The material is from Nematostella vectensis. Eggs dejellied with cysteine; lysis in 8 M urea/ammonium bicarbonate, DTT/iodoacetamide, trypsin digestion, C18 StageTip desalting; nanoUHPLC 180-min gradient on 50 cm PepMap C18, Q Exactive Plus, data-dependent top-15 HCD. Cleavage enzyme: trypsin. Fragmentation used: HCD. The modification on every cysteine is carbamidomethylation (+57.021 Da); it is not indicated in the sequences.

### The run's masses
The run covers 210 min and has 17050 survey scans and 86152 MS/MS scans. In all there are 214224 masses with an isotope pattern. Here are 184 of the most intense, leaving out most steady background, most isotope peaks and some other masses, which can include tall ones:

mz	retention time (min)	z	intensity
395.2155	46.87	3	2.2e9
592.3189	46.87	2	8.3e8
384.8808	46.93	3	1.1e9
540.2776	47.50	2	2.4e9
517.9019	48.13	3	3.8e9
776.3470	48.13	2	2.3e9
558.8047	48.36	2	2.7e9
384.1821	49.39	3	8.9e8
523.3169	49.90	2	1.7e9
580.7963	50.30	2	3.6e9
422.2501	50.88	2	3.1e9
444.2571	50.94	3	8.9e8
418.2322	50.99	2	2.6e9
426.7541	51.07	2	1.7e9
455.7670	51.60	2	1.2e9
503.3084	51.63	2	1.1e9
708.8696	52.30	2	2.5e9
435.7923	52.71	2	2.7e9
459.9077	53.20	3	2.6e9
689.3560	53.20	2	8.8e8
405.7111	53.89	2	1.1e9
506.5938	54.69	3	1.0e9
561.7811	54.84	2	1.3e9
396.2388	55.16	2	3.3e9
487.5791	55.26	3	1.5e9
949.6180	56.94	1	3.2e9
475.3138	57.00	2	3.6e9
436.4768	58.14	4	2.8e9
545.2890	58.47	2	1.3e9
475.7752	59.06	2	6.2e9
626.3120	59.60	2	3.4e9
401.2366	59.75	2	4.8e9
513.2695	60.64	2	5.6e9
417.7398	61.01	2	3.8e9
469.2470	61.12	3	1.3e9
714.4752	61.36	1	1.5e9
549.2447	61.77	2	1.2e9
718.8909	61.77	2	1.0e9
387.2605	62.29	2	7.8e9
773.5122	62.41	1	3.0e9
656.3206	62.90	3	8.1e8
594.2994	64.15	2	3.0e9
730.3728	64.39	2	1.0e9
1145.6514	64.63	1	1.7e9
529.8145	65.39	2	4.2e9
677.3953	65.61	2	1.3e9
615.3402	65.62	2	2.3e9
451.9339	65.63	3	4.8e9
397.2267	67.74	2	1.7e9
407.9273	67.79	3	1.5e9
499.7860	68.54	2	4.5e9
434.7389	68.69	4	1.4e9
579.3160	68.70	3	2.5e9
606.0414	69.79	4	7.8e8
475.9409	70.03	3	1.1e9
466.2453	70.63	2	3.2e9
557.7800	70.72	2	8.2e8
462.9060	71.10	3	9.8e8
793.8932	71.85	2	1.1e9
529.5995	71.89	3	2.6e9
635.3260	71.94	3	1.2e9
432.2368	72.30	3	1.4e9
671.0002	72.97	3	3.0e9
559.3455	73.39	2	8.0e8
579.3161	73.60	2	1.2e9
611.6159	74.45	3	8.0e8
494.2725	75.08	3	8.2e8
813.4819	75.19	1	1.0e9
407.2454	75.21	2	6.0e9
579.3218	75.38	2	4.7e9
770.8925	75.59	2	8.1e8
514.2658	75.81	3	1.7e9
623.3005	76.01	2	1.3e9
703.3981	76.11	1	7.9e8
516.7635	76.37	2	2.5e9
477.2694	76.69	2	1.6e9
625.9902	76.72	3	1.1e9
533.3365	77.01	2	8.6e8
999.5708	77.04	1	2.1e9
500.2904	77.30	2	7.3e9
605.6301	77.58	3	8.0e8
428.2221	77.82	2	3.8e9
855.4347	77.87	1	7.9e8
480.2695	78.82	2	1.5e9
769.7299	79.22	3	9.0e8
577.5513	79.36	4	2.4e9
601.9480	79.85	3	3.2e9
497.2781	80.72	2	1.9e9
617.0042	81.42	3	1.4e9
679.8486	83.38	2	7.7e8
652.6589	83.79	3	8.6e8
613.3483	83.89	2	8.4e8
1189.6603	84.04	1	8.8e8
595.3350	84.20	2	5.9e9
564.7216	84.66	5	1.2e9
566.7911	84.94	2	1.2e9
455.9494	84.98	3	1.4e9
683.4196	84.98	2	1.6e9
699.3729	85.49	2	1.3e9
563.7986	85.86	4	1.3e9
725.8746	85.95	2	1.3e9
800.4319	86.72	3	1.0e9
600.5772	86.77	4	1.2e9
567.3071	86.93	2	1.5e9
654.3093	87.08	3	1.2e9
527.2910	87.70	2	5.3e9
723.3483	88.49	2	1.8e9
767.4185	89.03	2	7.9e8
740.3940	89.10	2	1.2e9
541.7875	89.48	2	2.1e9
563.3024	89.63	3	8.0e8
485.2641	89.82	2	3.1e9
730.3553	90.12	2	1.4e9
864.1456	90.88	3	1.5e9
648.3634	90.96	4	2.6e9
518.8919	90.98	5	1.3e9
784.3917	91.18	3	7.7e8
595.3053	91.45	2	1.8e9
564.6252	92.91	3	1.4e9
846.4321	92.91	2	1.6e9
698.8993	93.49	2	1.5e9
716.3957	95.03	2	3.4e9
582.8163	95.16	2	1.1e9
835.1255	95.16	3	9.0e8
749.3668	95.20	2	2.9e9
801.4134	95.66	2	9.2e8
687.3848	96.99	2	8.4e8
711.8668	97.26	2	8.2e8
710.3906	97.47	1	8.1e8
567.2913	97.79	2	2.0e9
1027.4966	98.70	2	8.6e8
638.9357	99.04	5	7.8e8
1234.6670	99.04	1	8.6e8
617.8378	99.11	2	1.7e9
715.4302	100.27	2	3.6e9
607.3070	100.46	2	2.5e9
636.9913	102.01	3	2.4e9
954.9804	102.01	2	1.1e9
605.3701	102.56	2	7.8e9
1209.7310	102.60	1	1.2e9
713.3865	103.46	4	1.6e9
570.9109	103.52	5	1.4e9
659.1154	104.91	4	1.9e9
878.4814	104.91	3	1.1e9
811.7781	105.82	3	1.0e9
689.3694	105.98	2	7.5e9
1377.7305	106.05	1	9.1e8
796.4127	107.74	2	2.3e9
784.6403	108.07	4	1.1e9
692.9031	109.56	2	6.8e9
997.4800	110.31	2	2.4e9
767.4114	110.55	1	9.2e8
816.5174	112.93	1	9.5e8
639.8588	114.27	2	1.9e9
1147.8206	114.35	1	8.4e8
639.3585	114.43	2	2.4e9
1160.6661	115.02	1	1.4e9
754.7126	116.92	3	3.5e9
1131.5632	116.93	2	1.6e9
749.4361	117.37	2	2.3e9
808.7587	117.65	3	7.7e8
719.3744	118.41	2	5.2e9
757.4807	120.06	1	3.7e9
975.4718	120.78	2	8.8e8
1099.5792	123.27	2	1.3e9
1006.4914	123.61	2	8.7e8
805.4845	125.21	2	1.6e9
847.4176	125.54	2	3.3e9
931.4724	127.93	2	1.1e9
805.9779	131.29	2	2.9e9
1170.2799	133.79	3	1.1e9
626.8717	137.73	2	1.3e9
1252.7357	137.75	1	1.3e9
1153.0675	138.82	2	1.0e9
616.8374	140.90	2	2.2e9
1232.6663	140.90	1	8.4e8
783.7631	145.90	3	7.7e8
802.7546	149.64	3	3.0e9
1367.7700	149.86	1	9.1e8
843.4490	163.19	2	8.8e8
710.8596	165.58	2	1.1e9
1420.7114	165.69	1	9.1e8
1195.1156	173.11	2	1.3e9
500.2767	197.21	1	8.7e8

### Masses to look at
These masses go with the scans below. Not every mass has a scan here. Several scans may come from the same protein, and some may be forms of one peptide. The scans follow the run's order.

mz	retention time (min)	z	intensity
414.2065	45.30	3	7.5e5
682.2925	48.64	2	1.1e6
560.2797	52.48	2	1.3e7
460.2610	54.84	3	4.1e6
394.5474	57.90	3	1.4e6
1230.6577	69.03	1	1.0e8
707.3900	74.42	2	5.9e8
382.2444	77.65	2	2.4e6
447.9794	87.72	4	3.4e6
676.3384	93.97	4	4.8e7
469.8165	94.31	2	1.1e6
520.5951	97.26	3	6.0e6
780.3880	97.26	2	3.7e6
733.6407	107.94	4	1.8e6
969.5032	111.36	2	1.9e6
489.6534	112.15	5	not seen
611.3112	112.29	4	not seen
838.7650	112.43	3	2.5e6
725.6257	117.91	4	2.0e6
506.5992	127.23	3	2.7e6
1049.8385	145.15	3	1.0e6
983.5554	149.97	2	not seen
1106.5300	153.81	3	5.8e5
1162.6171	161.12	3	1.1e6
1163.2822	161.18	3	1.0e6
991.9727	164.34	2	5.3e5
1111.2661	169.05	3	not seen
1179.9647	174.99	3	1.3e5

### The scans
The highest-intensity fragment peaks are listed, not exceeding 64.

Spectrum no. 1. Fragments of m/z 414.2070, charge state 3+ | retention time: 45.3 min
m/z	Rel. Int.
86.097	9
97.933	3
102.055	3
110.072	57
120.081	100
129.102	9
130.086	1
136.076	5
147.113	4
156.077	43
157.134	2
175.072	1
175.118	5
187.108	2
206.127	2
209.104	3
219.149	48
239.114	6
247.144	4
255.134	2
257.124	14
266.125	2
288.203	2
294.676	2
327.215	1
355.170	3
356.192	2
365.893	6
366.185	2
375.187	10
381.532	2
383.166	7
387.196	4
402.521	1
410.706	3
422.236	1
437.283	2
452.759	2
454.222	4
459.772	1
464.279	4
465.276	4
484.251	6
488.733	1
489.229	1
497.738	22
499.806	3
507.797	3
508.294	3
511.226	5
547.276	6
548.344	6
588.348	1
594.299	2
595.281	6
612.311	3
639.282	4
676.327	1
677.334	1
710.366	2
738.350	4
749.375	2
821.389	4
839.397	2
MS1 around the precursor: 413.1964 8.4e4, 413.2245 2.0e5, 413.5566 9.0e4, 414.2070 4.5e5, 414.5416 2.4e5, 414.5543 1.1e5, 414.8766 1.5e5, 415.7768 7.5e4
Peak assignments: 156.077 -> y1+ +H, 257.124 -> y2+ +T, 356.192 -> y3+ +V, 484.251 -> y5+ +GA, 612.311 -> y6+ +Q, 749.375 -> y7+ +H, 375.187 -> y7++, 410.706 -> y8++ +A, 454.222 -> y9++ +S, 497.738 -> y10++ +S, 547.276 -> y11++ +V, 247.144 -> b2+ +FV, 239.114 -> y2-H2O+, 594.299 -> y6-H2O+, 595.281 -> y6-NH3+, 366.185 -> y7-H2O++, 488.733 -> y10-H2O++, 489.229 -> y10-NH3++, 219.149 -> a2+, 175.072 -> internal-SS, 187.108 -> internal-VS, 209.104 -> internal-AH, 266.125 -> internal-HQ, 383.166 -> internal-SSAH, 110.072 -> immonium H, 120.081 -> immonium F
Best hit: FVSSAHQGAVTH
Conf.: confident
Source protein: dihydroxy-acid dehydratase (NEMVEDRAFT_v1g239399, A7RMM9)

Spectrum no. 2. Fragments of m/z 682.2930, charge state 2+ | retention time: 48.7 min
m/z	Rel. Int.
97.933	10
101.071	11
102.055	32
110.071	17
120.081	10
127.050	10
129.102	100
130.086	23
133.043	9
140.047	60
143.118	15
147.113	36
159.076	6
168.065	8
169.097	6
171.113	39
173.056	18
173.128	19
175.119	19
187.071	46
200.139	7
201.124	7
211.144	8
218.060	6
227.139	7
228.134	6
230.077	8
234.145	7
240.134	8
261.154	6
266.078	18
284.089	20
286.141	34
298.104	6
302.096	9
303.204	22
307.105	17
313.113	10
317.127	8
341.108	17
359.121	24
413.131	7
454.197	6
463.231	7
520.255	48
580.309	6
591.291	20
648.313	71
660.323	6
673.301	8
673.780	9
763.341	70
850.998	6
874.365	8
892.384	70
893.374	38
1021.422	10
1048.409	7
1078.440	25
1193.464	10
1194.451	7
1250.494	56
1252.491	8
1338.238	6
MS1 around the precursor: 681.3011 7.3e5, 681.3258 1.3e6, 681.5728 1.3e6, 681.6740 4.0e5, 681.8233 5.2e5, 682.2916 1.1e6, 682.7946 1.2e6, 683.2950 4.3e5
Peak assignments: 147.113 -> y1+ +K, 303.204 -> y3+ +GV, 463.231 -> y4+ +C, 520.255 -> y5+ +G, 591.291 -> y6+ +A, 648.313 -> y7+ +G, 763.341 -> y8+ +D, 892.384 -> y9+ +E, 1021.422 -> y10+ +E, 1078.440 -> y11+ +G, 1193.464 -> y12+ +D, 1250.494 -> y13+ +G, 171.113 -> b2+ +IG, 286.141 -> b3+ +D, 129.102 -> y1-H2O+, 130.086 -> y1-NH3+, 874.365 -> y9-H2O+, 454.197 -> b5-H2O+, 143.118 -> a2+, 673.780 -> precursor-NH3++, 159.076 -> internal-GE-CO, 173.056 -> internal-GD, 187.071 -> internal-GE, 218.060 -> internal-GC, 230.077 -> internal-GDG, 284.089 -> internal-DGE-H2O, 302.096 -> internal-DGE, 317.127 -> internal-CGV, 359.121 -> internal-GDGE, 102.055 -> immonium E, 133.043 -> immonium C(cam)
Best hit: IGDGEEDGAGCGVK
Conf.: confident
Source protein: Thioredoxin-like protein 1 (NEMVEDRAFT_v1g165919, A7S3A4)

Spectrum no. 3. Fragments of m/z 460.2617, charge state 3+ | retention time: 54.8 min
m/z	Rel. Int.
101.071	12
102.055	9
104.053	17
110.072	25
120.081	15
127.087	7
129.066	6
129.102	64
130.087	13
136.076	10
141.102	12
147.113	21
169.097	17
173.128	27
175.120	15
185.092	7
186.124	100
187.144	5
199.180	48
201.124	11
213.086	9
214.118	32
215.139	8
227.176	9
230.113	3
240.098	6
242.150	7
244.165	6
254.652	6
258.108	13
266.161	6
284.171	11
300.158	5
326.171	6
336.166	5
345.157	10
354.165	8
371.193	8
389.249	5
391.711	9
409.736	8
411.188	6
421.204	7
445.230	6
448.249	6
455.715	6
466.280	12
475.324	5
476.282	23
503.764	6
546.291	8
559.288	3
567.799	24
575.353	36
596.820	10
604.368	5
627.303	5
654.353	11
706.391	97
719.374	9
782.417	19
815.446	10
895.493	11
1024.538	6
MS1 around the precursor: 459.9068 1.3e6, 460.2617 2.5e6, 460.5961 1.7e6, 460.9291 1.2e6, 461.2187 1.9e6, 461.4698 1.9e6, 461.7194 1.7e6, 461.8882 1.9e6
Peak assignments: 147.113 -> y1+ +K, 284.171 -> y2+ +H, 654.353 -> y5+ +EQI, 782.417 -> y7+ +GA, 391.711 -> y7++, 895.493 -> y8+ +L, 448.249 -> y8++, 1024.538 -> y9+ +E, 227.176 -> b2+ +II, 129.102 -> y1-H2O+, 130.087 -> y1-NH3+, 266.161 -> y2-H2O+, 254.652 -> y4-NH3++, 503.764 -> y9-H2O++, 567.799 -> y10-H2O++, 199.180 -> a2+, 240.098 -> internal-GAE-H2O, 242.150 -> internal-LGA, 258.108 -> internal-GAE, 371.193 -> internal-IQE, 101.071 -> immonium Q, 102.055 -> immonium E, 110.072 -> immonium H
Best hit: IIQELGAEQIHK
Conf.: confident
Source protein: Nitric oxide synthase (NEMVEDRAFT_v1g110599, A7SA75)

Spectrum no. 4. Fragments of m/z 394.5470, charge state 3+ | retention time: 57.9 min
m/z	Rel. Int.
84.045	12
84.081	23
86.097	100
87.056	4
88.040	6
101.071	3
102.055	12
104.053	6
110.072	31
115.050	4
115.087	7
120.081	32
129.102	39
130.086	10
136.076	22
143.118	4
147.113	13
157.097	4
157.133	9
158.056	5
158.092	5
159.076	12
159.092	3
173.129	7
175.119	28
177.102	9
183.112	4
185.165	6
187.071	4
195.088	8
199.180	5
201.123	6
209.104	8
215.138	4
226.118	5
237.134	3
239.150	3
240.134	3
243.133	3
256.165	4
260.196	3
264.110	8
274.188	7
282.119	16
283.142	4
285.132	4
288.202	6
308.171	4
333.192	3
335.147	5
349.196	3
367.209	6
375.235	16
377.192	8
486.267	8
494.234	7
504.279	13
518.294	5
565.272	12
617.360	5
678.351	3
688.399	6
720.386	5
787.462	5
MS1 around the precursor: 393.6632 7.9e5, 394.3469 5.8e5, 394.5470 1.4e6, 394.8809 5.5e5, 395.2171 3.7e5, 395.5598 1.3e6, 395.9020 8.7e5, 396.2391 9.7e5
Peak assignments: 175.119 -> y1+ +R, 274.188 -> y2+ +V, 375.235 -> y3+ +T, 504.279 -> y4+ +E, 617.360 -> y5+ +L, 688.399 -> y6+ +A, 787.462 -> y7+ +V, 187.071 -> b2+ +DA, 494.234 -> b5+ +AHV, 565.272 -> b6+ +A, 283.142 -> b6++, 678.351 -> b7+ +L, 158.092 -> y1-NH3+, 486.267 -> y4-H2O+, 88.040 -> a1+, 159.076 -> a2+, 173.129 -> internal-TV-CO, 183.112 -> internal-TV-H2O, 201.123 -> internal-TV, 209.104 -> internal-AH, 215.138 -> internal-LE-CO, 237.134 -> internal-HV, 243.133 -> internal-LE, 308.171 -> internal-AHV, 84.045 -> immonium E-H2O, 86.097 -> immonium L/I, 102.055 -> immonium E, 110.072 -> immonium H
Best hit: DAAHVALETVR
Conf.: confident
Source protein: Macro domain-containing protein (NEMVEDRAFT_v1g35922, A7RJ44)

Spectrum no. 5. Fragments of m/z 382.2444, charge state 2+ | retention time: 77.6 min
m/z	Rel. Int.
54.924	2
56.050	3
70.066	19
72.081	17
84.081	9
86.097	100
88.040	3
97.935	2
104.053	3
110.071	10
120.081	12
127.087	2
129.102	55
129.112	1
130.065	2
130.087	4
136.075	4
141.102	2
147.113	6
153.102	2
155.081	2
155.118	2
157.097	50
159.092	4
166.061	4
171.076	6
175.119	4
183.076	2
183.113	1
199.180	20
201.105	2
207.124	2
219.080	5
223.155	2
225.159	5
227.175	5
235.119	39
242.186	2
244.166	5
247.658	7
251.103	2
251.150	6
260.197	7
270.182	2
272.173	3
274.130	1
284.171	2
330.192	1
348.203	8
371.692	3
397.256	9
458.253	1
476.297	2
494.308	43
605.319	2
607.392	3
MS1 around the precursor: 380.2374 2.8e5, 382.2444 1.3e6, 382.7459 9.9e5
Peak assignments: no ion series assigned
Best hit: unknown

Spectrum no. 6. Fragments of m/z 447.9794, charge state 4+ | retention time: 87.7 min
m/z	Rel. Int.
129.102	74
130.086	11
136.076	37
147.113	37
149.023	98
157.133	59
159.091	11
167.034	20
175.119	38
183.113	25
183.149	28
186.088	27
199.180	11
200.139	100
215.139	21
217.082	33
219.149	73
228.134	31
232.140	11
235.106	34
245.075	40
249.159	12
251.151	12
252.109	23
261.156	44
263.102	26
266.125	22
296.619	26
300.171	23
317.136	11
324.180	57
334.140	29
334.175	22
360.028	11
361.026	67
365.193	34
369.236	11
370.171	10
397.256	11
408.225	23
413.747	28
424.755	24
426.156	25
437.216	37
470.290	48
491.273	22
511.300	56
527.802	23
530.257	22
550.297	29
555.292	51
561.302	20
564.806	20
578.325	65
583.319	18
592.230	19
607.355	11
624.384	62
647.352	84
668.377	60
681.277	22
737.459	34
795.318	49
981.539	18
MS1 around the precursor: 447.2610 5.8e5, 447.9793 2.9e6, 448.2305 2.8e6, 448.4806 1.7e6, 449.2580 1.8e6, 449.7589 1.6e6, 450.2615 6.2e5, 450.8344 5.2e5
Peak assignments: 147.113 -> y1+ +K, 397.256 -> y3+ +HL, 511.300 -> y4+ +N, 624.384 -> y5+ +I, 369.236 -> y6++ +L, 981.539 -> y8+ +DE, 491.273 -> y8++, 564.806 -> y9++ +F, 129.102 -> y1-H2O+, 130.086 -> y1-NH3+, 607.355 -> y5-NH3+, 424.755 -> y7-H2O++
Best hit: MKANTDFDELINHLK
Conf.: fairly confident
Source protein: Uncharacterized protein (NEMVEDRAFT_v1g245598, A7SJ55)

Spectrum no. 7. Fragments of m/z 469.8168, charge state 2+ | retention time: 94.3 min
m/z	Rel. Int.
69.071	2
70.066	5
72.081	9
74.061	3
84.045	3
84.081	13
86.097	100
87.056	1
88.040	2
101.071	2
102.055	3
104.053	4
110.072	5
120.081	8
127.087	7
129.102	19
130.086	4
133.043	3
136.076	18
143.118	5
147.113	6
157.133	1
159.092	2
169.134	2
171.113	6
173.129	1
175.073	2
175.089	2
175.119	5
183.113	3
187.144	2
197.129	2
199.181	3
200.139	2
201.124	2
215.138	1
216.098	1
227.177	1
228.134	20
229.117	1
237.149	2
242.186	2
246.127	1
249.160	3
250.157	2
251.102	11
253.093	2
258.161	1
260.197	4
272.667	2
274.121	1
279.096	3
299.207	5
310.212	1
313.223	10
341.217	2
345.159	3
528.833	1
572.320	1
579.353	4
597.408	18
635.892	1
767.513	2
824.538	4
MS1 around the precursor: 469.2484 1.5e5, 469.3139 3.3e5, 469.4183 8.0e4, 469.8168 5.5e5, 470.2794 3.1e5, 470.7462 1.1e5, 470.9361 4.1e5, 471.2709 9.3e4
Peak assignments: 175.119 -> y1+ +R, 597.408 -> y5+, 299.207 -> y5++, 767.513 -> y7+ +GL, 824.538 -> y8+ +G, 171.113 -> b2+ +IG, 228.134 -> b3+ +G, 341.217 -> b4+ +L, 143.118 -> a2+, 200.139 -> a3+, 313.223 -> a4+, 169.134 -> internal-PV-CO, 197.129 -> internal-PV, 199.181 -> internal-LL-CO, 227.177 -> internal-LL, 310.212 -> internal-LPV, 70.066 -> immonium P, 72.081 -> immonium V, 86.097 -> immonium L/I
Best hit: IGGLPVLLR via the M+1 peak
Conf.: fairly confident
Source protein: dihydroxy-acid dehydratase (NEMVEDRAFT_v1g239399, A7RMM9)

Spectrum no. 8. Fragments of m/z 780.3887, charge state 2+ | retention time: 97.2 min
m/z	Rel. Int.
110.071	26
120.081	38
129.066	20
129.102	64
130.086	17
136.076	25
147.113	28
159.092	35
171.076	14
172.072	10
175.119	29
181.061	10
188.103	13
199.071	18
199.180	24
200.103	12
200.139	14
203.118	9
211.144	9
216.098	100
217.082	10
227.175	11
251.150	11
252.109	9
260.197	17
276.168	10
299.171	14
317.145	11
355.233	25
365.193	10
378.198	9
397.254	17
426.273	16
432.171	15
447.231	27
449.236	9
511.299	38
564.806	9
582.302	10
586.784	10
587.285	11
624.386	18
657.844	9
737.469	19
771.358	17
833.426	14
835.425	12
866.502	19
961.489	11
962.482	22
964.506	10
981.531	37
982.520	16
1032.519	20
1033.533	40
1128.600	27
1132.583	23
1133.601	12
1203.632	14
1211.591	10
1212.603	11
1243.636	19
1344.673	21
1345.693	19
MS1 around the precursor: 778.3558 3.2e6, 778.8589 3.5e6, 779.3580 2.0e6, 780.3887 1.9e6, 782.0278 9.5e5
Peak assignments: 147.113 -> y1+ +K, 260.197 -> y2+ +L, 397.254 -> y3+ +H, 511.299 -> y4+ +N, 624.386 -> y5+ +I, 737.469 -> y6+ +L, 866.502 -> y7+ +E, 981.531 -> y8+ +D, 1128.600 -> y9+ +F, 564.806 -> y9++, 1243.636 -> y10+ +D, 1344.673 -> y11+ +T, 216.098 -> b2+ +TN, 317.145 -> b3+ +T, 432.171 -> b4+ +D, 129.102 -> y1-H2O+, 130.086 -> y1-NH3+, 964.506 -> y8-NH3+, 199.071 -> b2-NH3+, 188.103 -> a2+, 199.180 -> internal-LI-CO, 217.082 -> internal-TD, 227.175 -> internal-LI, 251.150 -> internal-HL, 252.109 -> internal-NH, 365.193 -> internal-INH, 110.071 -> immonium H, 120.081 -> immonium F
Best hit: TNTDFDELINHLK
Conf.: confident
Source protein: Uncharacterized protein (NEMVEDRAFT_v1g245598, A7SJ55)

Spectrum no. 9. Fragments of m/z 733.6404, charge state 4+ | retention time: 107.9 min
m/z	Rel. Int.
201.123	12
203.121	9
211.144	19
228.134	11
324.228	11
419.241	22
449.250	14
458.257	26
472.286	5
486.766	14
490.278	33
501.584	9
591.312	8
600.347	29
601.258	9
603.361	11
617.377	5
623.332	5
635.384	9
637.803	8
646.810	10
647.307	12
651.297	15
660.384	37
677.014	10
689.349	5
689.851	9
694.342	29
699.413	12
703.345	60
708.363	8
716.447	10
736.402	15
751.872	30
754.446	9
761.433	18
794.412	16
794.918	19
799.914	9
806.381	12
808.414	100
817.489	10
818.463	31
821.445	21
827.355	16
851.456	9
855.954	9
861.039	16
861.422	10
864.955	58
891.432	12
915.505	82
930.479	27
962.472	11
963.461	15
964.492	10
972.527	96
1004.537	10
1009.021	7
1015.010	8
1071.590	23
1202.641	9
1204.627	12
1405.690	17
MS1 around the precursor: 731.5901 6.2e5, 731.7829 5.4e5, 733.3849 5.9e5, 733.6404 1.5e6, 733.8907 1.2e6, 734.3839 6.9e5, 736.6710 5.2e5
Peak assignments: 419.241 -> y3+ +PFR, 490.278 -> y4+ +A, 603.361 -> y5+ +I, 660.384 -> y6+ +G, 761.433 -> y7+ +T, 818.463 -> y8+ +G, 915.505 -> y9+ +P, 458.257 -> y9++, 972.527 -> y10+ +G, 486.766 -> y10++, 1071.590 -> y11+ +V, 1202.641 -> y12+ +M, 708.363 -> b6+, 821.445 -> b7+ +L, 646.810 -> b12++, 1405.690 -> b13+ +L, 703.345 -> b13++, 751.872 -> b14++ +P, 501.584 -> b14+++, 808.414 -> b15++ +I, 864.955 -> b16++ +I, 930.479 -> b17++ +M, 449.250 -> y9-H2O++, 637.803 -> b12-H2O++, 694.342 -> b13-H2O++, 799.914 -> b15-NH3++, 855.954 -> b16-H2O++, 201.123 -> internal-SL, 211.144 -> internal-LP, 324.228 -> internal-LPI, 647.307 -> b12++ iso1
Best hit: KAHSFHLPDDGSLPIIMVGPGTGIAPFR via the M+1 peak
Conf.: confident
Source protein: Nitric oxide synthase (NEMVEDRAFT_v1g110599, A7SA75)

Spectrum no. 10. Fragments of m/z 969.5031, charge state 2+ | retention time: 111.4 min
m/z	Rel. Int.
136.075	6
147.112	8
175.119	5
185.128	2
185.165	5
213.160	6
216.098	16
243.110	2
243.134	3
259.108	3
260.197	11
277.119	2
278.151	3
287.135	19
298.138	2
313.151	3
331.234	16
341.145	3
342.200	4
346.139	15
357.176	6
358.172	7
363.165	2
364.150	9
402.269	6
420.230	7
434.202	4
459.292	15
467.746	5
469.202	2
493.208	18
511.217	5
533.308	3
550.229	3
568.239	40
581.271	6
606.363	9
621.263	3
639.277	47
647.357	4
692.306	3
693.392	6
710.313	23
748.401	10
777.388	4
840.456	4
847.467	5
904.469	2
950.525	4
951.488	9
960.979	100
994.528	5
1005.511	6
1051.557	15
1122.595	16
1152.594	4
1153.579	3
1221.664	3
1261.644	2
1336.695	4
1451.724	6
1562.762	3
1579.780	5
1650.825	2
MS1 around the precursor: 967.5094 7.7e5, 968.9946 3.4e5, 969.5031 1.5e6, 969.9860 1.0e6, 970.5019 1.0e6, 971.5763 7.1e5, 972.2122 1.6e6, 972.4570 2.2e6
Peak assignments: 147.112 -> y1+ +K, 904.469 -> y9+, 1005.511 -> y10+ +T, 1152.594 -> y11+ +F, 213.160 -> b2+ +VL, 342.200 -> b3+ +E, 185.165 -> a2+
Best hit: VLELDSQFTAELTNAGTK via the M+1 peak
Conf.: tentative
Source protein: Thioredoxin-like protein 1 (NEMVEDRAFT_v1g165919, A7S3A4), if the peptide is right

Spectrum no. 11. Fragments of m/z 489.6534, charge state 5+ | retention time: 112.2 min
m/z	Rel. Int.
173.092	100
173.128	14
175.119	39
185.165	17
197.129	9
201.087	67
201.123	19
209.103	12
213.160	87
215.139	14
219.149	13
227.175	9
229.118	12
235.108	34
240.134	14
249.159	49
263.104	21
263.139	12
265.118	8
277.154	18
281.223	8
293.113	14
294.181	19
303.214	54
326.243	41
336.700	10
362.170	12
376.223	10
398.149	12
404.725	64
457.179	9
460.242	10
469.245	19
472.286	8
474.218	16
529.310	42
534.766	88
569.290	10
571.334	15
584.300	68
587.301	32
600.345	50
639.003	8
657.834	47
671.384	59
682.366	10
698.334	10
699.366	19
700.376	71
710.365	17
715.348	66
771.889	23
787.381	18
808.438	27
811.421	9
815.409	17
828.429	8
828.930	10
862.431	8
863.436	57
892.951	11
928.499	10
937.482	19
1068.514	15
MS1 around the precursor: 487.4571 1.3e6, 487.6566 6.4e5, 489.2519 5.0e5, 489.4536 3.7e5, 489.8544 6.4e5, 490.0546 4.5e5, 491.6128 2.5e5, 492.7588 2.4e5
Peak assignments: 175.119 -> y1+ +R, 303.214 -> y2+ +K, 529.310 -> y4+ +PE, 600.345 -> y5+ +A, 671.384 -> y6+ +A, 808.438 -> y7+ +H, 404.725 -> y7++, 937.482 -> y8+ +E, 469.245 -> y8++, 534.766 -> y9++ +M, 584.300 -> y10++ +V, 657.834 -> y11++ +F, 715.348 -> y12++ +D, 771.889 -> y13++ +L, 828.429 -> y14++ +I, 892.951 -> y15++ +E, 710.365 -> y18+++ +SEK, 201.087 -> b2+ +AE, 787.381 -> b7+, 460.242 -> y8-H2O++, 173.092 -> a2+, 173.128 -> internal-IS-CO, 201.123 -> internal-IS, 209.103 -> internal-HA, 227.175 -> internal-IL, 229.118 -> internal-LD, 235.108 -> internal-DF-CO, 240.134 -> internal-AAP, 263.104 -> internal-DF, 362.170 -> internal-DFV, 398.149 -> internal-MEH, 474.218 -> internal-SEKE, 828.930 -> y14++ iso1
Best hit: AEISEKEILDFVMEHAAPEKR via the M+2 peak
Conf.: confident
Source protein: Luciferin 4-monooxygenase (NEMVEDRAFT_v1g194945, A7SZA8)

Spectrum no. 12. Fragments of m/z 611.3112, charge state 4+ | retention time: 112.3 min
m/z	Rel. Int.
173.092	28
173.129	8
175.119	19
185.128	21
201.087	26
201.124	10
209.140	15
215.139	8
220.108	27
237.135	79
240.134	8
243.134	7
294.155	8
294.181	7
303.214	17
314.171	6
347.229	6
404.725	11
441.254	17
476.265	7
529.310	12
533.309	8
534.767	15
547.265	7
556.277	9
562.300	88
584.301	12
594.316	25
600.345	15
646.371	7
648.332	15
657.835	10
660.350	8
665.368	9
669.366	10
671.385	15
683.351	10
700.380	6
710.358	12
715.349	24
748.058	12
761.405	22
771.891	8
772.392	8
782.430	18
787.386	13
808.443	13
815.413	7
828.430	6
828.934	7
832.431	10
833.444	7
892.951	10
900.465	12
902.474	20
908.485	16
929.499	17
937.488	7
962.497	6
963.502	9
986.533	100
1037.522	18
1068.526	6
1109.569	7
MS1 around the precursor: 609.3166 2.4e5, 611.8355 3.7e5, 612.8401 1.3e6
Peak assignments: 175.119 -> y1+ +R, 303.214 -> y2+ +K, 529.310 -> y4+ +PE, 600.345 -> y5+ +A, 671.385 -> y6+ +A, 808.443 -> y7+ +H, 404.725 -> y7++, 937.488 -> y8+ +E, 1068.526 -> y9+ +M, 534.767 -> y9++, 584.301 -> y10++ +V, 657.835 -> y11++ +F, 715.349 -> y12++ +D, 771.891 -> y13++ +L, 828.430 -> y14++ +I, 892.951 -> y15++ +E, 710.358 -> y18+++ +SEK, 748.058 -> y19+++ +I, 201.087 -> b2+ +AE, 314.171 -> b3+ +I, 787.386 -> b7+, 900.465 -> b8+ +I, 556.277 -> b10-NH3++, 173.092 -> a2+, 240.134 -> internal-AAP, 772.392 -> y13++ iso1, 828.934 -> y14++ iso1
Best hit: AEISEKEILDFVMEHAAPEKR
Conf.: confident
Source protein: Luciferin 4-monooxygenase (NEMVEDRAFT_v1g194945, A7SZA8)
Probably co-isolated: RFNEILEVADGIMVAR (3+), giving 476.265 -> y4+, 547.265 -> b4+, 646.371 -> y6+, 660.350 -> b5+, 832.431 -> y8+, 902.474 -> b7+

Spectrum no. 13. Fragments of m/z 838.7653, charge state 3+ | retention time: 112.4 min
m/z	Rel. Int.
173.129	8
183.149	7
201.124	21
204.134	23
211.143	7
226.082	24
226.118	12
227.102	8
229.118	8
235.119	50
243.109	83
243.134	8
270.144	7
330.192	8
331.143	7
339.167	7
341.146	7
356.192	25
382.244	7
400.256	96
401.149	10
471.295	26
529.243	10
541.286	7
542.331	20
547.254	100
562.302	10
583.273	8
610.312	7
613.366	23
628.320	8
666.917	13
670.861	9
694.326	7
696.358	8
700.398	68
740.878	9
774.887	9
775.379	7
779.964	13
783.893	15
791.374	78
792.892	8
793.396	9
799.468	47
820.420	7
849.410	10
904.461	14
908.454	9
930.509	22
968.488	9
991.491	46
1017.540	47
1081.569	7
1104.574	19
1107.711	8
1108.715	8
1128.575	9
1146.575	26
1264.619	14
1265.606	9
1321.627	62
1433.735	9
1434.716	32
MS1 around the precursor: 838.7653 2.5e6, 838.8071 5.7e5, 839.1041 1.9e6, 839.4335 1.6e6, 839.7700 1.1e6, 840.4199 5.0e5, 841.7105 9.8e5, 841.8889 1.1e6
Peak assignments: 204.134 -> y2+ +GK, 400.256 -> y4+ +PV, 471.295 -> y5+ +A, 542.331 -> y6+ +A, 613.366 -> y7+ +A, 700.398 -> y8+ +S, 799.468 -> y9+ +V, 930.509 -> y10+ +M, 1017.540 -> y11+ +S, 1146.575 -> y12+ +E, 1433.735 -> y15+ +SSL, 235.119 -> b2+ +HP, 562.302 -> b5+ +LVD, 968.488 -> b8+ +KYD, 1081.569 -> b9+ +L, 541.286 -> b9++, 628.320 -> b11++ +SS, 792.892 -> b14++ +LES, 382.244 -> y4-H2O+, 1128.575 -> y12-H2O+, 330.192 -> b3-H2O+, 783.893 -> b14-H2O++, 849.410 -> b15-H2O++, 173.129 -> internal-LS-CO, 183.149 -> internal-PL-CO, 201.124 -> internal-LS, 211.143 -> internal-PL, 229.118 -> internal-DL, 243.134 -> internal-LE, 793.396 -> b14++ iso1
Best hit: HPLVDKYDLSSLESMVSAAAPVGK
Conf.: confident
Source protein: Luciferin 4-monooxygenase (NEMVEDRAFT_v1g194945, A7SZA8)

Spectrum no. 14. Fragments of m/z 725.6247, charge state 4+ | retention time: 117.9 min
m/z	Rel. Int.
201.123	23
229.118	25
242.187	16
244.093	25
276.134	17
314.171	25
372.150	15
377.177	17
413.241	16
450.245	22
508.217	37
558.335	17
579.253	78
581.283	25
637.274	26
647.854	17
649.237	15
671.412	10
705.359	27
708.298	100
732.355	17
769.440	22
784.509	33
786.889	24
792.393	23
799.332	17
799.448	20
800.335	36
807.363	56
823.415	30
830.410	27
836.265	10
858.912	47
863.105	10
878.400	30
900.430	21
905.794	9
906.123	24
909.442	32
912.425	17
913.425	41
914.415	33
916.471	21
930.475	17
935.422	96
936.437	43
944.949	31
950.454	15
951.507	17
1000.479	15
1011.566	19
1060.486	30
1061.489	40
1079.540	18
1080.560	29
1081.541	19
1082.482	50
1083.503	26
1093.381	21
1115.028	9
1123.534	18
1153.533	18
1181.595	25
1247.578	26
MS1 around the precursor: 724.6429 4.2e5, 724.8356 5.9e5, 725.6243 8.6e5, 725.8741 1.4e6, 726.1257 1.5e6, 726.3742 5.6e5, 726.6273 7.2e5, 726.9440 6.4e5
Peak assignments: 450.245 -> y4+, 581.283 -> y5+ +M, 823.415 -> y7+ +EL, 951.507 -> y8+ +K, 1080.560 -> y9+ +E, 1181.595 -> y10+ +T, 647.854 -> y11++ +L, 705.359 -> y12++ +D, 786.889 -> y13++ +Y, 830.410 -> y14++ +S, 858.912 -> y15++ +G, 909.442 -> y16++ +T, 944.949 -> y17++ +A, 1123.534 -> y20++ +DIE, 905.794 -> y24+++, 314.171 -> b3+ +LAE, 413.241 -> b4+ +V, 769.440 -> b7+ +LKD, 1011.566 -> b9+ +IE, 900.430 -> y16-H2O++, 936.437 -> y17-NH3++, 1000.479 -> y18-H2O++, 1115.028 -> y20-NH3++, 276.134 -> internal-FGA, 906.123 -> y24+++ iso1
Best hit: LAEVLKDIEATGSYDLTEKELMFGAR
Conf.: confident
Source protein: Nitric oxide synthase (NEMVEDRAFT_v1g110599, A7SA75)

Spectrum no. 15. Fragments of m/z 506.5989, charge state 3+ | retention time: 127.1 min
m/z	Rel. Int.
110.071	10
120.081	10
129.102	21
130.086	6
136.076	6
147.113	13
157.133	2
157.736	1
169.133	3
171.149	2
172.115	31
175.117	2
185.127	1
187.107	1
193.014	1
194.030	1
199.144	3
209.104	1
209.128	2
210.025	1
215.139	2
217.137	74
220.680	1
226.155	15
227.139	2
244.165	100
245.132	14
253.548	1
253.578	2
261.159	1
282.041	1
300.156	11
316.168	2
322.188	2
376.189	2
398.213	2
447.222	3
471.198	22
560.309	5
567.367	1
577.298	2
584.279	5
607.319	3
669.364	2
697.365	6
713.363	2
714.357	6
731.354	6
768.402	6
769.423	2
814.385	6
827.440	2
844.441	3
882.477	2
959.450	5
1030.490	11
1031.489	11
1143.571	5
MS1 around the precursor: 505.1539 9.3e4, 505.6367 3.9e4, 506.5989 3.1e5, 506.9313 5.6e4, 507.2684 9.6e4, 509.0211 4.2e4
Peak assignments: 147.113 -> y1+ +K, 244.165 -> y2+ +P, 577.298 -> y5+ +AFD, 714.357 -> y6+ +H, 827.440 -> y7+ +L, 245.132 -> b2+ +ML, 316.168 -> b3+ +A, 129.102 -> y1-H2O+, 130.086 -> y1-NH3+, 226.155 -> y2-H2O+, 227.139 -> y2-NH3+, 217.137 -> a2+, 157.133 -> internal-LA-CO, 185.127 -> internal-LA, 209.104 -> internal-HA, 261.159 -> internal-LF, 300.156 -> internal-LAD, 322.188 -> internal-LHA, 376.189 -> internal-DLF, 447.222 -> internal-ADLF, 471.198 -> internal-HAFD, 110.071 -> immonium H, 120.081 -> immonium F
Best hit: MLADLFLHAFDPK
Conf.: confident
Source protein: Nitric oxide synthase (NEMVEDRAFT_v1g110599, A7SA75)

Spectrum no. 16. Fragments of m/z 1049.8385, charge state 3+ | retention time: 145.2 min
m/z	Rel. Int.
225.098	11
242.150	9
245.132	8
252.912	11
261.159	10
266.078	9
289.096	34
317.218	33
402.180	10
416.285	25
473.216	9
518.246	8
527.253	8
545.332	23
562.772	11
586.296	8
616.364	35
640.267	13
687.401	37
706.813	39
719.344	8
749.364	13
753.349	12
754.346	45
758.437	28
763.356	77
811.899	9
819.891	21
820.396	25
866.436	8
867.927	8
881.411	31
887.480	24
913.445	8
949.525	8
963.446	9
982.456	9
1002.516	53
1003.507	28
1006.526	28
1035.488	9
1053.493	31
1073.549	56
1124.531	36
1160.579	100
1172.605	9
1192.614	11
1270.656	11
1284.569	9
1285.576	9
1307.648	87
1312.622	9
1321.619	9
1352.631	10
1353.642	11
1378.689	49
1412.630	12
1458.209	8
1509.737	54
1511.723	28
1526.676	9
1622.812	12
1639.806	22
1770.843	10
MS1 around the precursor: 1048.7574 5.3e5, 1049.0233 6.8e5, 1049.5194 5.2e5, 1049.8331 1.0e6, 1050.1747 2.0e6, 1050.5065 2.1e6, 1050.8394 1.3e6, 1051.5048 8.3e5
Peak assignments: 317.218 -> y3+ +IGK, 416.285 -> y4+ +V, 545.332 -> y5+ +E, 616.364 -> y6+ +A, 687.401 -> y7+ +A, 758.437 -> y8+ +A, 887.480 -> y9+ +E, 1002.516 -> y10+ +D, 1073.549 -> y11+ +A, 1160.579 -> y12+ +S, 1307.648 -> y13+ +F, 1378.689 -> y14+ +A, 1509.737 -> y15+ +M, 1622.812 -> y16+ +L, 811.899 -> y16++, 225.098 -> b2+ +SH, 640.267 -> b7+, 753.349 -> b8+ +L, 881.411 -> b9+ +Q, 982.456 -> b10+ +T, 1053.493 -> b11+ +A, 527.253 -> b11++, 1124.531 -> b12+ +A, 562.772 -> b12++, 1284.569 -> b13+ +C, 1412.630 -> b14+ +Q, 706.813 -> b14++, 763.356 -> b15++ +L, 819.891 -> b16++ +L, 1035.488 -> b11-H2O+, 518.246 -> b11-H2O++, 754.346 -> b15-H2O++, 242.150 -> internal-LQ, 245.132 -> internal-LM, 289.096 -> internal-CQ, 402.180 -> internal-CQL, 473.216 -> internal-ACQL, 820.396 -> b16++ iso1, 1285.576 -> b13+ iso1
Best hit: SHAGSAELQTAACQLLMAFSADEAAAEVIGK
Conf.: confident
Source protein: Serine/threonine kinase-like domain-containing protein STKLD1 (NEMVEDRAFT_v1g204287, A7RZ36)

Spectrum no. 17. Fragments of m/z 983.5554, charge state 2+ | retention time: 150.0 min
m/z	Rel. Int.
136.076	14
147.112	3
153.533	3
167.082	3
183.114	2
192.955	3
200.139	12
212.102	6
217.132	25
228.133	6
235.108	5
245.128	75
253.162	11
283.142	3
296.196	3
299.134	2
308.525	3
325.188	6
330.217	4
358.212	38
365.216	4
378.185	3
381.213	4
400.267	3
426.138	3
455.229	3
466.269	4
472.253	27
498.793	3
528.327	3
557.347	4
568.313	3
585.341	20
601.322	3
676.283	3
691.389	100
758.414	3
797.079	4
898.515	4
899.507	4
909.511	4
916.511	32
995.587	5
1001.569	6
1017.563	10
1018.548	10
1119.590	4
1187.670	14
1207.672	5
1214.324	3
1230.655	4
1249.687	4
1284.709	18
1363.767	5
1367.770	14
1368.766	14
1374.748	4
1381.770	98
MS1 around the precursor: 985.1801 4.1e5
Peak assignments: 147.112 -> y1+ +K, 381.213 -> y3+ +FS, 916.511 -> y8+, 1017.563 -> y9+ +T, 1187.670 -> y11+ +GI, 1284.709 -> y12+ +P, 1381.770 -> y13+ +P, 691.389 -> y13++, 228.133 -> b2+ +NI, 325.188 -> b3+ +P, 472.253 -> b4+ +F, 585.341 -> b5+ +L, 898.515 -> y8-H2O+, 1363.767 -> y13-H2O+, 455.229 -> b4-NH3+, 568.313 -> b5-NH3+, 200.139 -> a2+, 557.347 -> a5+, 217.132 -> internal-PF-CO, 235.108 -> internal-FS, 245.128 -> internal-PF, 358.212 -> internal-IPF, 365.216 -> internal-LPPG, 466.269 -> internal-PPGIT
Best hit: NIPFLPPGITPPLLDFSK
Conf.: confident
Source protein: (S)-2-hydroxy-acid oxidase (NEMVEDRAFT_v1g157632, A7REP0)

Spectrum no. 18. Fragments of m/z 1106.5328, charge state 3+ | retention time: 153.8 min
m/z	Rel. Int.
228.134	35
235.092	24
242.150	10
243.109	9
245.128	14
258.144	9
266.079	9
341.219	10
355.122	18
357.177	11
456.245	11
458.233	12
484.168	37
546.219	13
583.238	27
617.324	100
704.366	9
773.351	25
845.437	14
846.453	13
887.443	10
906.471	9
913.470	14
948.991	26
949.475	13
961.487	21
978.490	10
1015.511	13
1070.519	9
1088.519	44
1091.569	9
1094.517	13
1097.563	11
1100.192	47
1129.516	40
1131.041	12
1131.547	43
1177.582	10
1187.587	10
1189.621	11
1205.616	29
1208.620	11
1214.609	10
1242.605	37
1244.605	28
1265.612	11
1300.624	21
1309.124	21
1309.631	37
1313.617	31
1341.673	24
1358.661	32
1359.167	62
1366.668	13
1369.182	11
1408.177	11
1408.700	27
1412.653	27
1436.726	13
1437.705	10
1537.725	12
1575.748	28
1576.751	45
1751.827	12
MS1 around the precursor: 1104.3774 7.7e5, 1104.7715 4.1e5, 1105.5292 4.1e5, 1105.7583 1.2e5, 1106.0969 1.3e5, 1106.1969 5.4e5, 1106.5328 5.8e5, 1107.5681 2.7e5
Peak assignments: 906.471 -> y7+, 1313.617 -> y10+ +EYD, 1412.653 -> y11+ +V, 1131.041 -> y18++, 1187.587 -> y19++ +I, 1244.605 -> y20++ +N, 1309.124 -> y21++ +E, 1358.661 -> y22++ +V, 1408.177 -> y23++ +V, 243.109 -> b2+ +QN, 1300.624 -> y21-NH3++, 355.122 -> b3-NH3+, 484.168 -> b4-NH3+, 583.238 -> b5-NH3+, 1100.192 -> precursor-NH3+++, 357.177 -> internal-ENI, 456.245 -> internal-VENI, 1131.547 -> y18++ iso1, 1309.631 -> y21++ iso1, 1359.167 -> y22++ iso1
Best hit: QNEEVVENICVLFSELVEYDEIRETMK via the M+2 peak
Conf.: fairly confident
Source protein: Serine/threonine kinase-like domain-containing protein STKLD1 (NEMVEDRAFT_v1g204287, A7RZ36)

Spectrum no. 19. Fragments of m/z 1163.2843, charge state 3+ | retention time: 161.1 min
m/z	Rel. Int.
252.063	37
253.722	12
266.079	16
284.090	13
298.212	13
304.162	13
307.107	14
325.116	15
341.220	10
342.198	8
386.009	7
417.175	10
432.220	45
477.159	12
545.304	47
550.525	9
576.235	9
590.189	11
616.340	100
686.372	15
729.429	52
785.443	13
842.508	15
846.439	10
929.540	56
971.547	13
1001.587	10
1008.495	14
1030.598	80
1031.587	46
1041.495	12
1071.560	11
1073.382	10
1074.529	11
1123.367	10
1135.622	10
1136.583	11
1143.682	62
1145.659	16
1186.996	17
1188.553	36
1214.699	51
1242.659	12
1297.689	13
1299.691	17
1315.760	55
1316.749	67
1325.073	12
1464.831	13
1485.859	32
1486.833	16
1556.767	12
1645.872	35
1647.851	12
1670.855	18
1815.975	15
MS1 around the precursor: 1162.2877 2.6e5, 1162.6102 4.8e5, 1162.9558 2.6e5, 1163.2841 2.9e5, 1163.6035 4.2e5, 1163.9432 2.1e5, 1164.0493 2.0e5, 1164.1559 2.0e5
Peak assignments: 304.162 -> y2+ +ER, 432.220 -> y3+ +Q, 545.304 -> y4+ +L, 616.340 -> y5+ +A, 729.429 -> y6+ +I, 842.508 -> y7+ +L, 929.540 -> y8+ +S, 1030.598 -> y9+ +T, 1143.682 -> y10+ +L, 1214.699 -> y11+ +A, 1315.760 -> y12+ +T, 1485.859 -> y14+ +GL, 1645.872 -> y15+ +C, 1815.975 -> y17+ +GL, 686.372 -> b6+, 785.443 -> b7+ +V, 1074.529 -> b9+ +CE, 1188.553 -> b10+ +N, 1556.767 -> b14+, 298.212 -> internal-LAL
Best hit: KVESEIVCENPSLALGLCGLTALTSLIALQER via the M+3 peak
Conf.: confident
Source protein: 15-oxoprostaglandin 13-reductase (NEMVEDRAFT_v1g165928, A7S3A7)

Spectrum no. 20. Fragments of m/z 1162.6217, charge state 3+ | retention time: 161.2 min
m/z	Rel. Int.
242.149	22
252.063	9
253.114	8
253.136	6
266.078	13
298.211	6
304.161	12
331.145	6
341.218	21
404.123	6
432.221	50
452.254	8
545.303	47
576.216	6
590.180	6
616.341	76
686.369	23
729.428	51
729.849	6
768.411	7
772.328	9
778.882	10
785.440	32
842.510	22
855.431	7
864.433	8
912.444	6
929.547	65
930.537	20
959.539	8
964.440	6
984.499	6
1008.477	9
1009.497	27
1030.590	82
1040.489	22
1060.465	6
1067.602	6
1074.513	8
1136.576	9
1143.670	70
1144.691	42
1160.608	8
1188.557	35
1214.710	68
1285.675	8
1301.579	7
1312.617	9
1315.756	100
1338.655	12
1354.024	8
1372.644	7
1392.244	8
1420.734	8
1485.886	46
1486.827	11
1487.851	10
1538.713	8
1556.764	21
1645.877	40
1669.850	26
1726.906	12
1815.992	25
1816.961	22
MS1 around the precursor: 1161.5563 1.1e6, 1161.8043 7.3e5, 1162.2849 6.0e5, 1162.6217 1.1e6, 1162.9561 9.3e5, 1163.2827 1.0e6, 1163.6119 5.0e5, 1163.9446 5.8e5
Peak assignments: 304.161 -> y2+ +ER, 432.221 -> y3+ +Q, 545.303 -> y4+ +L, 616.341 -> y5+ +A, 729.428 -> y6+ +I, 842.510 -> y7+ +L, 929.547 -> y8+ +S, 1030.590 -> y9+ +T, 1143.670 -> y10+ +L, 1214.710 -> y11+ +A, 1315.756 -> y12+ +T, 1645.877 -> y15+ +CGL, 1815.992 -> y17+ +GL, 686.369 -> b6+, 785.440 -> b7+ +V, 1074.513 -> b9+ +CE, 1188.557 -> b10+ +N, 1372.644 -> b12+ +PS, 1556.764 -> b14+ +LA, 778.882 -> b14++, 1669.850 -> b15+ +L, 768.411 -> b7-NH3+, 855.431 -> b16-NH3++, 242.149 -> internal-LQ, 298.211 -> internal-LAL, 331.145 -> internal-GLC, 404.123 -> internal-CEN
Best hit: KVESEIVCENPSLALGLCGLTALTSLIALQER via the M+1 peak
Conf.: confident
Source protein: 15-oxoprostaglandin 13-reductase (NEMVEDRAFT_v1g165928, A7S3A7)

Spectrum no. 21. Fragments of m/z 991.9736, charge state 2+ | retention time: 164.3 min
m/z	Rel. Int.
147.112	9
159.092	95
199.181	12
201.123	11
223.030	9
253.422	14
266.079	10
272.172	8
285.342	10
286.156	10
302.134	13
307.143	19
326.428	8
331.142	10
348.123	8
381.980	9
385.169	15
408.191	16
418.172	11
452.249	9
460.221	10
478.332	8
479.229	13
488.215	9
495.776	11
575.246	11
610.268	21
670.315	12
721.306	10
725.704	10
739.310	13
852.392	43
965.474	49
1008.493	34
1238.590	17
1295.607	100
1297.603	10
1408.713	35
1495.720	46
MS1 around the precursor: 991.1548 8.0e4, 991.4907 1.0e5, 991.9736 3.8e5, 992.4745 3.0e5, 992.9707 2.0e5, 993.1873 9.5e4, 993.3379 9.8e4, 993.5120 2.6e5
Peak assignments: 147.112 -> y1+ +K, 307.143 -> y2+ +C, 408.191 -> y3+ +T, 479.229 -> y4+ +A, 610.268 -> y5+ +M, 739.310 -> y6+ +E, 852.392 -> y7+ +L, 965.474 -> y8+ +I, 1238.590 -> y10+ +CI, 1295.607 -> y11+ +G, 1408.713 -> y12+ +L, 1495.720 -> y13+ +S, 302.134 -> b3+ +SDV, 488.215 -> b4+ +W, 575.246 -> b5+ +S, 721.306 -> y6-H2O+, 670.315 -> b6-H2O+, 460.221 -> a4+, 201.123 -> internal-SL, 286.156 -> internal-VW, 331.142 -> internal-LGC, 418.172 -> internal-SLGC, 159.092 -> immonium W
Best hit: SDVWSLGCIILEMATCK
Conf.: confident
Source protein: Serine/threonine kinase-like domain-containing protein STKLD1 (NEMVEDRAFT_v1g204287, A7RZ36)

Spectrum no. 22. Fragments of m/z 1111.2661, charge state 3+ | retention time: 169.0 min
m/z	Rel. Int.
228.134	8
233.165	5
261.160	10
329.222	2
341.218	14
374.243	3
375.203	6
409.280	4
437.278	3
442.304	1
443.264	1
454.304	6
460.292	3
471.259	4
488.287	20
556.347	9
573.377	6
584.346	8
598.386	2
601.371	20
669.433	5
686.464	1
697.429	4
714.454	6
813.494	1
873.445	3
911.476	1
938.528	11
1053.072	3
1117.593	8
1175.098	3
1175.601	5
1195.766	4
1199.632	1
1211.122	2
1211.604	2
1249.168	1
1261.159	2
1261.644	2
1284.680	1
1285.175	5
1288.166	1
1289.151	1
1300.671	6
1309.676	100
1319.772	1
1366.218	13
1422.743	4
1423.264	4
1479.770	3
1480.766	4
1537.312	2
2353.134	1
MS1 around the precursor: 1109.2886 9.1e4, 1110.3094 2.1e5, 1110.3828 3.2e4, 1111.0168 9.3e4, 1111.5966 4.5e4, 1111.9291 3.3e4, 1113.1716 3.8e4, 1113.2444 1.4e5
Peak assignments: 813.494 -> y7+, 1195.766 -> y10+ +IIR, 598.386 -> y10++, 938.528 -> y16++, 1053.072 -> y18++ +ND, 1117.593 -> y19++ +E, 1175.098 -> y20++ +D, 1261.159 -> y22++ +TA, 1309.676 -> y23++ +P, 1366.218 -> y24++ +L, 1422.743 -> y25++ +L, 1479.770 -> y26++ +N, 261.160 -> b2+ +IF, 374.243 -> b3+ +I, 488.287 -> b4+ +N, 601.371 -> b5+ +L, 714.454 -> b6+ +L, 1300.671 -> y23-H2O++, 471.259 -> b4-NH3+, 584.346 -> b5-NH3+, 697.429 -> b6-NH3+, 233.165 -> a2+, 460.292 -> a4+, 573.377 -> a5+, 228.134 -> internal-IN, 341.218 -> internal-INL, 375.203 -> internal-FIN, 454.304 -> internal-INLL, 1175.601 -> y20++ iso1
Best hit: IFINLLPTADENDVMYTADIIRPILLAMR
Conf.: fairly confident
Source protein: Serine/threonine kinase-like domain-containing protein STKLD1 (NEMVEDRAFT_v1g204287, A7RZ36)

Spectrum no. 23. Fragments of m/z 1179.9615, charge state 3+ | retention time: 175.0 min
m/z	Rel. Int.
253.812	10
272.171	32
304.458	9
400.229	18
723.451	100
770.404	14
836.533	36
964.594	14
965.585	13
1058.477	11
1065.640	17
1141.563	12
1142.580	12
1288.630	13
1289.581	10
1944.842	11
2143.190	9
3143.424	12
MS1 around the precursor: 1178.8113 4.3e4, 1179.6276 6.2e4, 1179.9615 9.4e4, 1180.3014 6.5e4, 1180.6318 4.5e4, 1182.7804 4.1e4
Peak assignments: 272.171 -> y2+ +PR, 400.229 -> y3+ +Q, 723.451 -> y6+ +PLL, 836.533 -> y7+ +L, 964.594 -> y8+ +Q, 1065.640 -> y9+ +T, 770.404 -> b7+, 1141.563 -> b10+ +LEE, 1288.630 -> b11+ +F
Best hit: QSNIVEVLEEFPSVNVEAEMLLTQLPLLQPR via the M+2 peak
Conf.: leaning
Alternatives: QSNIVEVLEEFPSVN[Deamidated]VEAEMLLTQLPLLQPR via the M+1 peak [doubtful]
Source protein: Nitric oxide synthase (NEMVEDRAFT_v1g110599, A7SA75)

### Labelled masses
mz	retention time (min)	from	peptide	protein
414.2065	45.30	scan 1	FVSSAHQGAVTH	dihydroxy-acid dehydratase (A7RMM9)
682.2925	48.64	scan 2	IGDGEEDGAGCGVK	Thioredoxin-like protein 1 (A7S3A4)
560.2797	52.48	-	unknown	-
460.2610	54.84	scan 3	IIQELGAEQIHK	Nitric oxide synthase (A7SA75)
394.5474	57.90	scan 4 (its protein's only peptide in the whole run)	DAAHVALETVR	Macro domain-containing protein (A7RJ44) (rests on one peptide)
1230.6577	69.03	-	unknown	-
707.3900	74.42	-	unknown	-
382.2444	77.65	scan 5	unknown	-
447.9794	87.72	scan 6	MKANTDFDELINHLK	Uncharacterized protein (A7SJ55)
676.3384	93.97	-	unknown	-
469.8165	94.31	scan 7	IGGLPVLLR via the M+1 peak	dihydroxy-acid dehydratase (A7RMM9)
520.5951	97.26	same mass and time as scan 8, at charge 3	TNTDFDELINHLK	Uncharacterized protein (A7SJ55)
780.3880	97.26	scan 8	TNTDFDELINHLK	Uncharacterized protein (A7SJ55)
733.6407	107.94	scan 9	KAHSFHLPDDGSLPIIMVGPGTGIAPFR via the M+1 peak	Nitric oxide synthase (A7SA75)
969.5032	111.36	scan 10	VLELDSQFTAELTNAGTK via the M+1 peak (uncertain)	Thioredoxin-like protein 1 (A7S3A4), if the peptide is right
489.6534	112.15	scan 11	AEISEKEILDFVMEHAAPEKR via the M+2 peak	Luciferin 4-monooxygenase (A7SZA8)
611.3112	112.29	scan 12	AEISEKEILDFVMEHAAPEKR	Luciferin 4-monooxygenase (A7SZA8)
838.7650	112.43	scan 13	HPLVDKYDLSSLESMVSAAAPVGK	Luciferin 4-monooxygenase (A7SZA8)
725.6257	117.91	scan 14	LAEVLKDIEATGSYDLTEKELMFGAR	Nitric oxide synthase (A7SA75)
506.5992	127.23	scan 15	MLADLFLHAFDPK	Nitric oxide synthase (A7SA75)
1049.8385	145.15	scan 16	SHAGSAELQTAACQLLMAFSADEAAAEVIGK	Serine/threonine kinase-like domain-containing protein STKLD1 (A7RZ36)
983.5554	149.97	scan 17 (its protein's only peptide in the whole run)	NIPFLPPGITPPLLDFSK	(S)-2-hydroxy-acid oxidase (A7REP0) (rests on one peptide)
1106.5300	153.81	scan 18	QNEEVVENICVLFSELVEYDEIRETMK via the M+2 peak	Serine/threonine kinase-like domain-containing protein STKLD1 (A7RZ36)
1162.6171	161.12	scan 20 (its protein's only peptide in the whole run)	KVESEIVCENPSLALGLCGLTALTSLIALQER via the M+1 peak	15-oxoprostaglandin 13-reductase (A7S3A7) (rests on one peptide)
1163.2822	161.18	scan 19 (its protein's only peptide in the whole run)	KVESEIVCENPSLALGLCGLTALTSLIALQER via the M+3 peak	15-oxoprostaglandin 13-reductase (A7S3A7) (rests on one peptide)
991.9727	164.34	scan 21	SDVWSLGCIILEMATCK	Serine/threonine kinase-like domain-containing protein STKLD1 (A7RZ36)
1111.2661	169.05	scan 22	IFINLLPTADENDVMYTADIIRPILLAMR	Serine/threonine kinase-like domain-containing protein STKLD1 (A7RZ36)
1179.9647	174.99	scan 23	QSNIVEVLEEFPSVNVEAEMLLTQLPLLQPR via the M+2 peak (uncertain)	Nitric oxide synthase (A7SA75)

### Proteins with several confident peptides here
- Scans 1 and 7: 2 peptides of dihydroxy-acid dehydratase (NEMVEDRAFT_v1g239399, A7RMM9). These scans cover residues 319-327 and 546-557 of its 557 residues.
- Scans 3, 9, 14, 15 and 23: 5 peptides of Nitric oxide synthase (NEMVEDRAFT_v1g110599, A7SA75). These scans cover residues 110-135, 500-512, 588-599, 833-863 and 920-947 of its 1118 residues.
- Scans 6 and 8: 2 peptides of Uncharacterized protein (NEMVEDRAFT_v1g245598, A7SJ55). These scans cover residues 50-64 and 137-149 of its 259 residues.
- Scans 11, 12 and 13: 2 peptides of Luciferin 4-monooxygenase (NEMVEDRAFT_v1g194945, A7SZA8). These scans cover residues 321-344 and 515-535 of its 566 residues.
- Scans 16, 18, 21 and 22: 4 peptides of Serine/threonine kinase-like domain-containing protein STKLD1 (NEMVEDRAFT_v1g204287, A7RZ36). These scans cover residues 189-205, 333-392 and 541-567 of its 592 residues.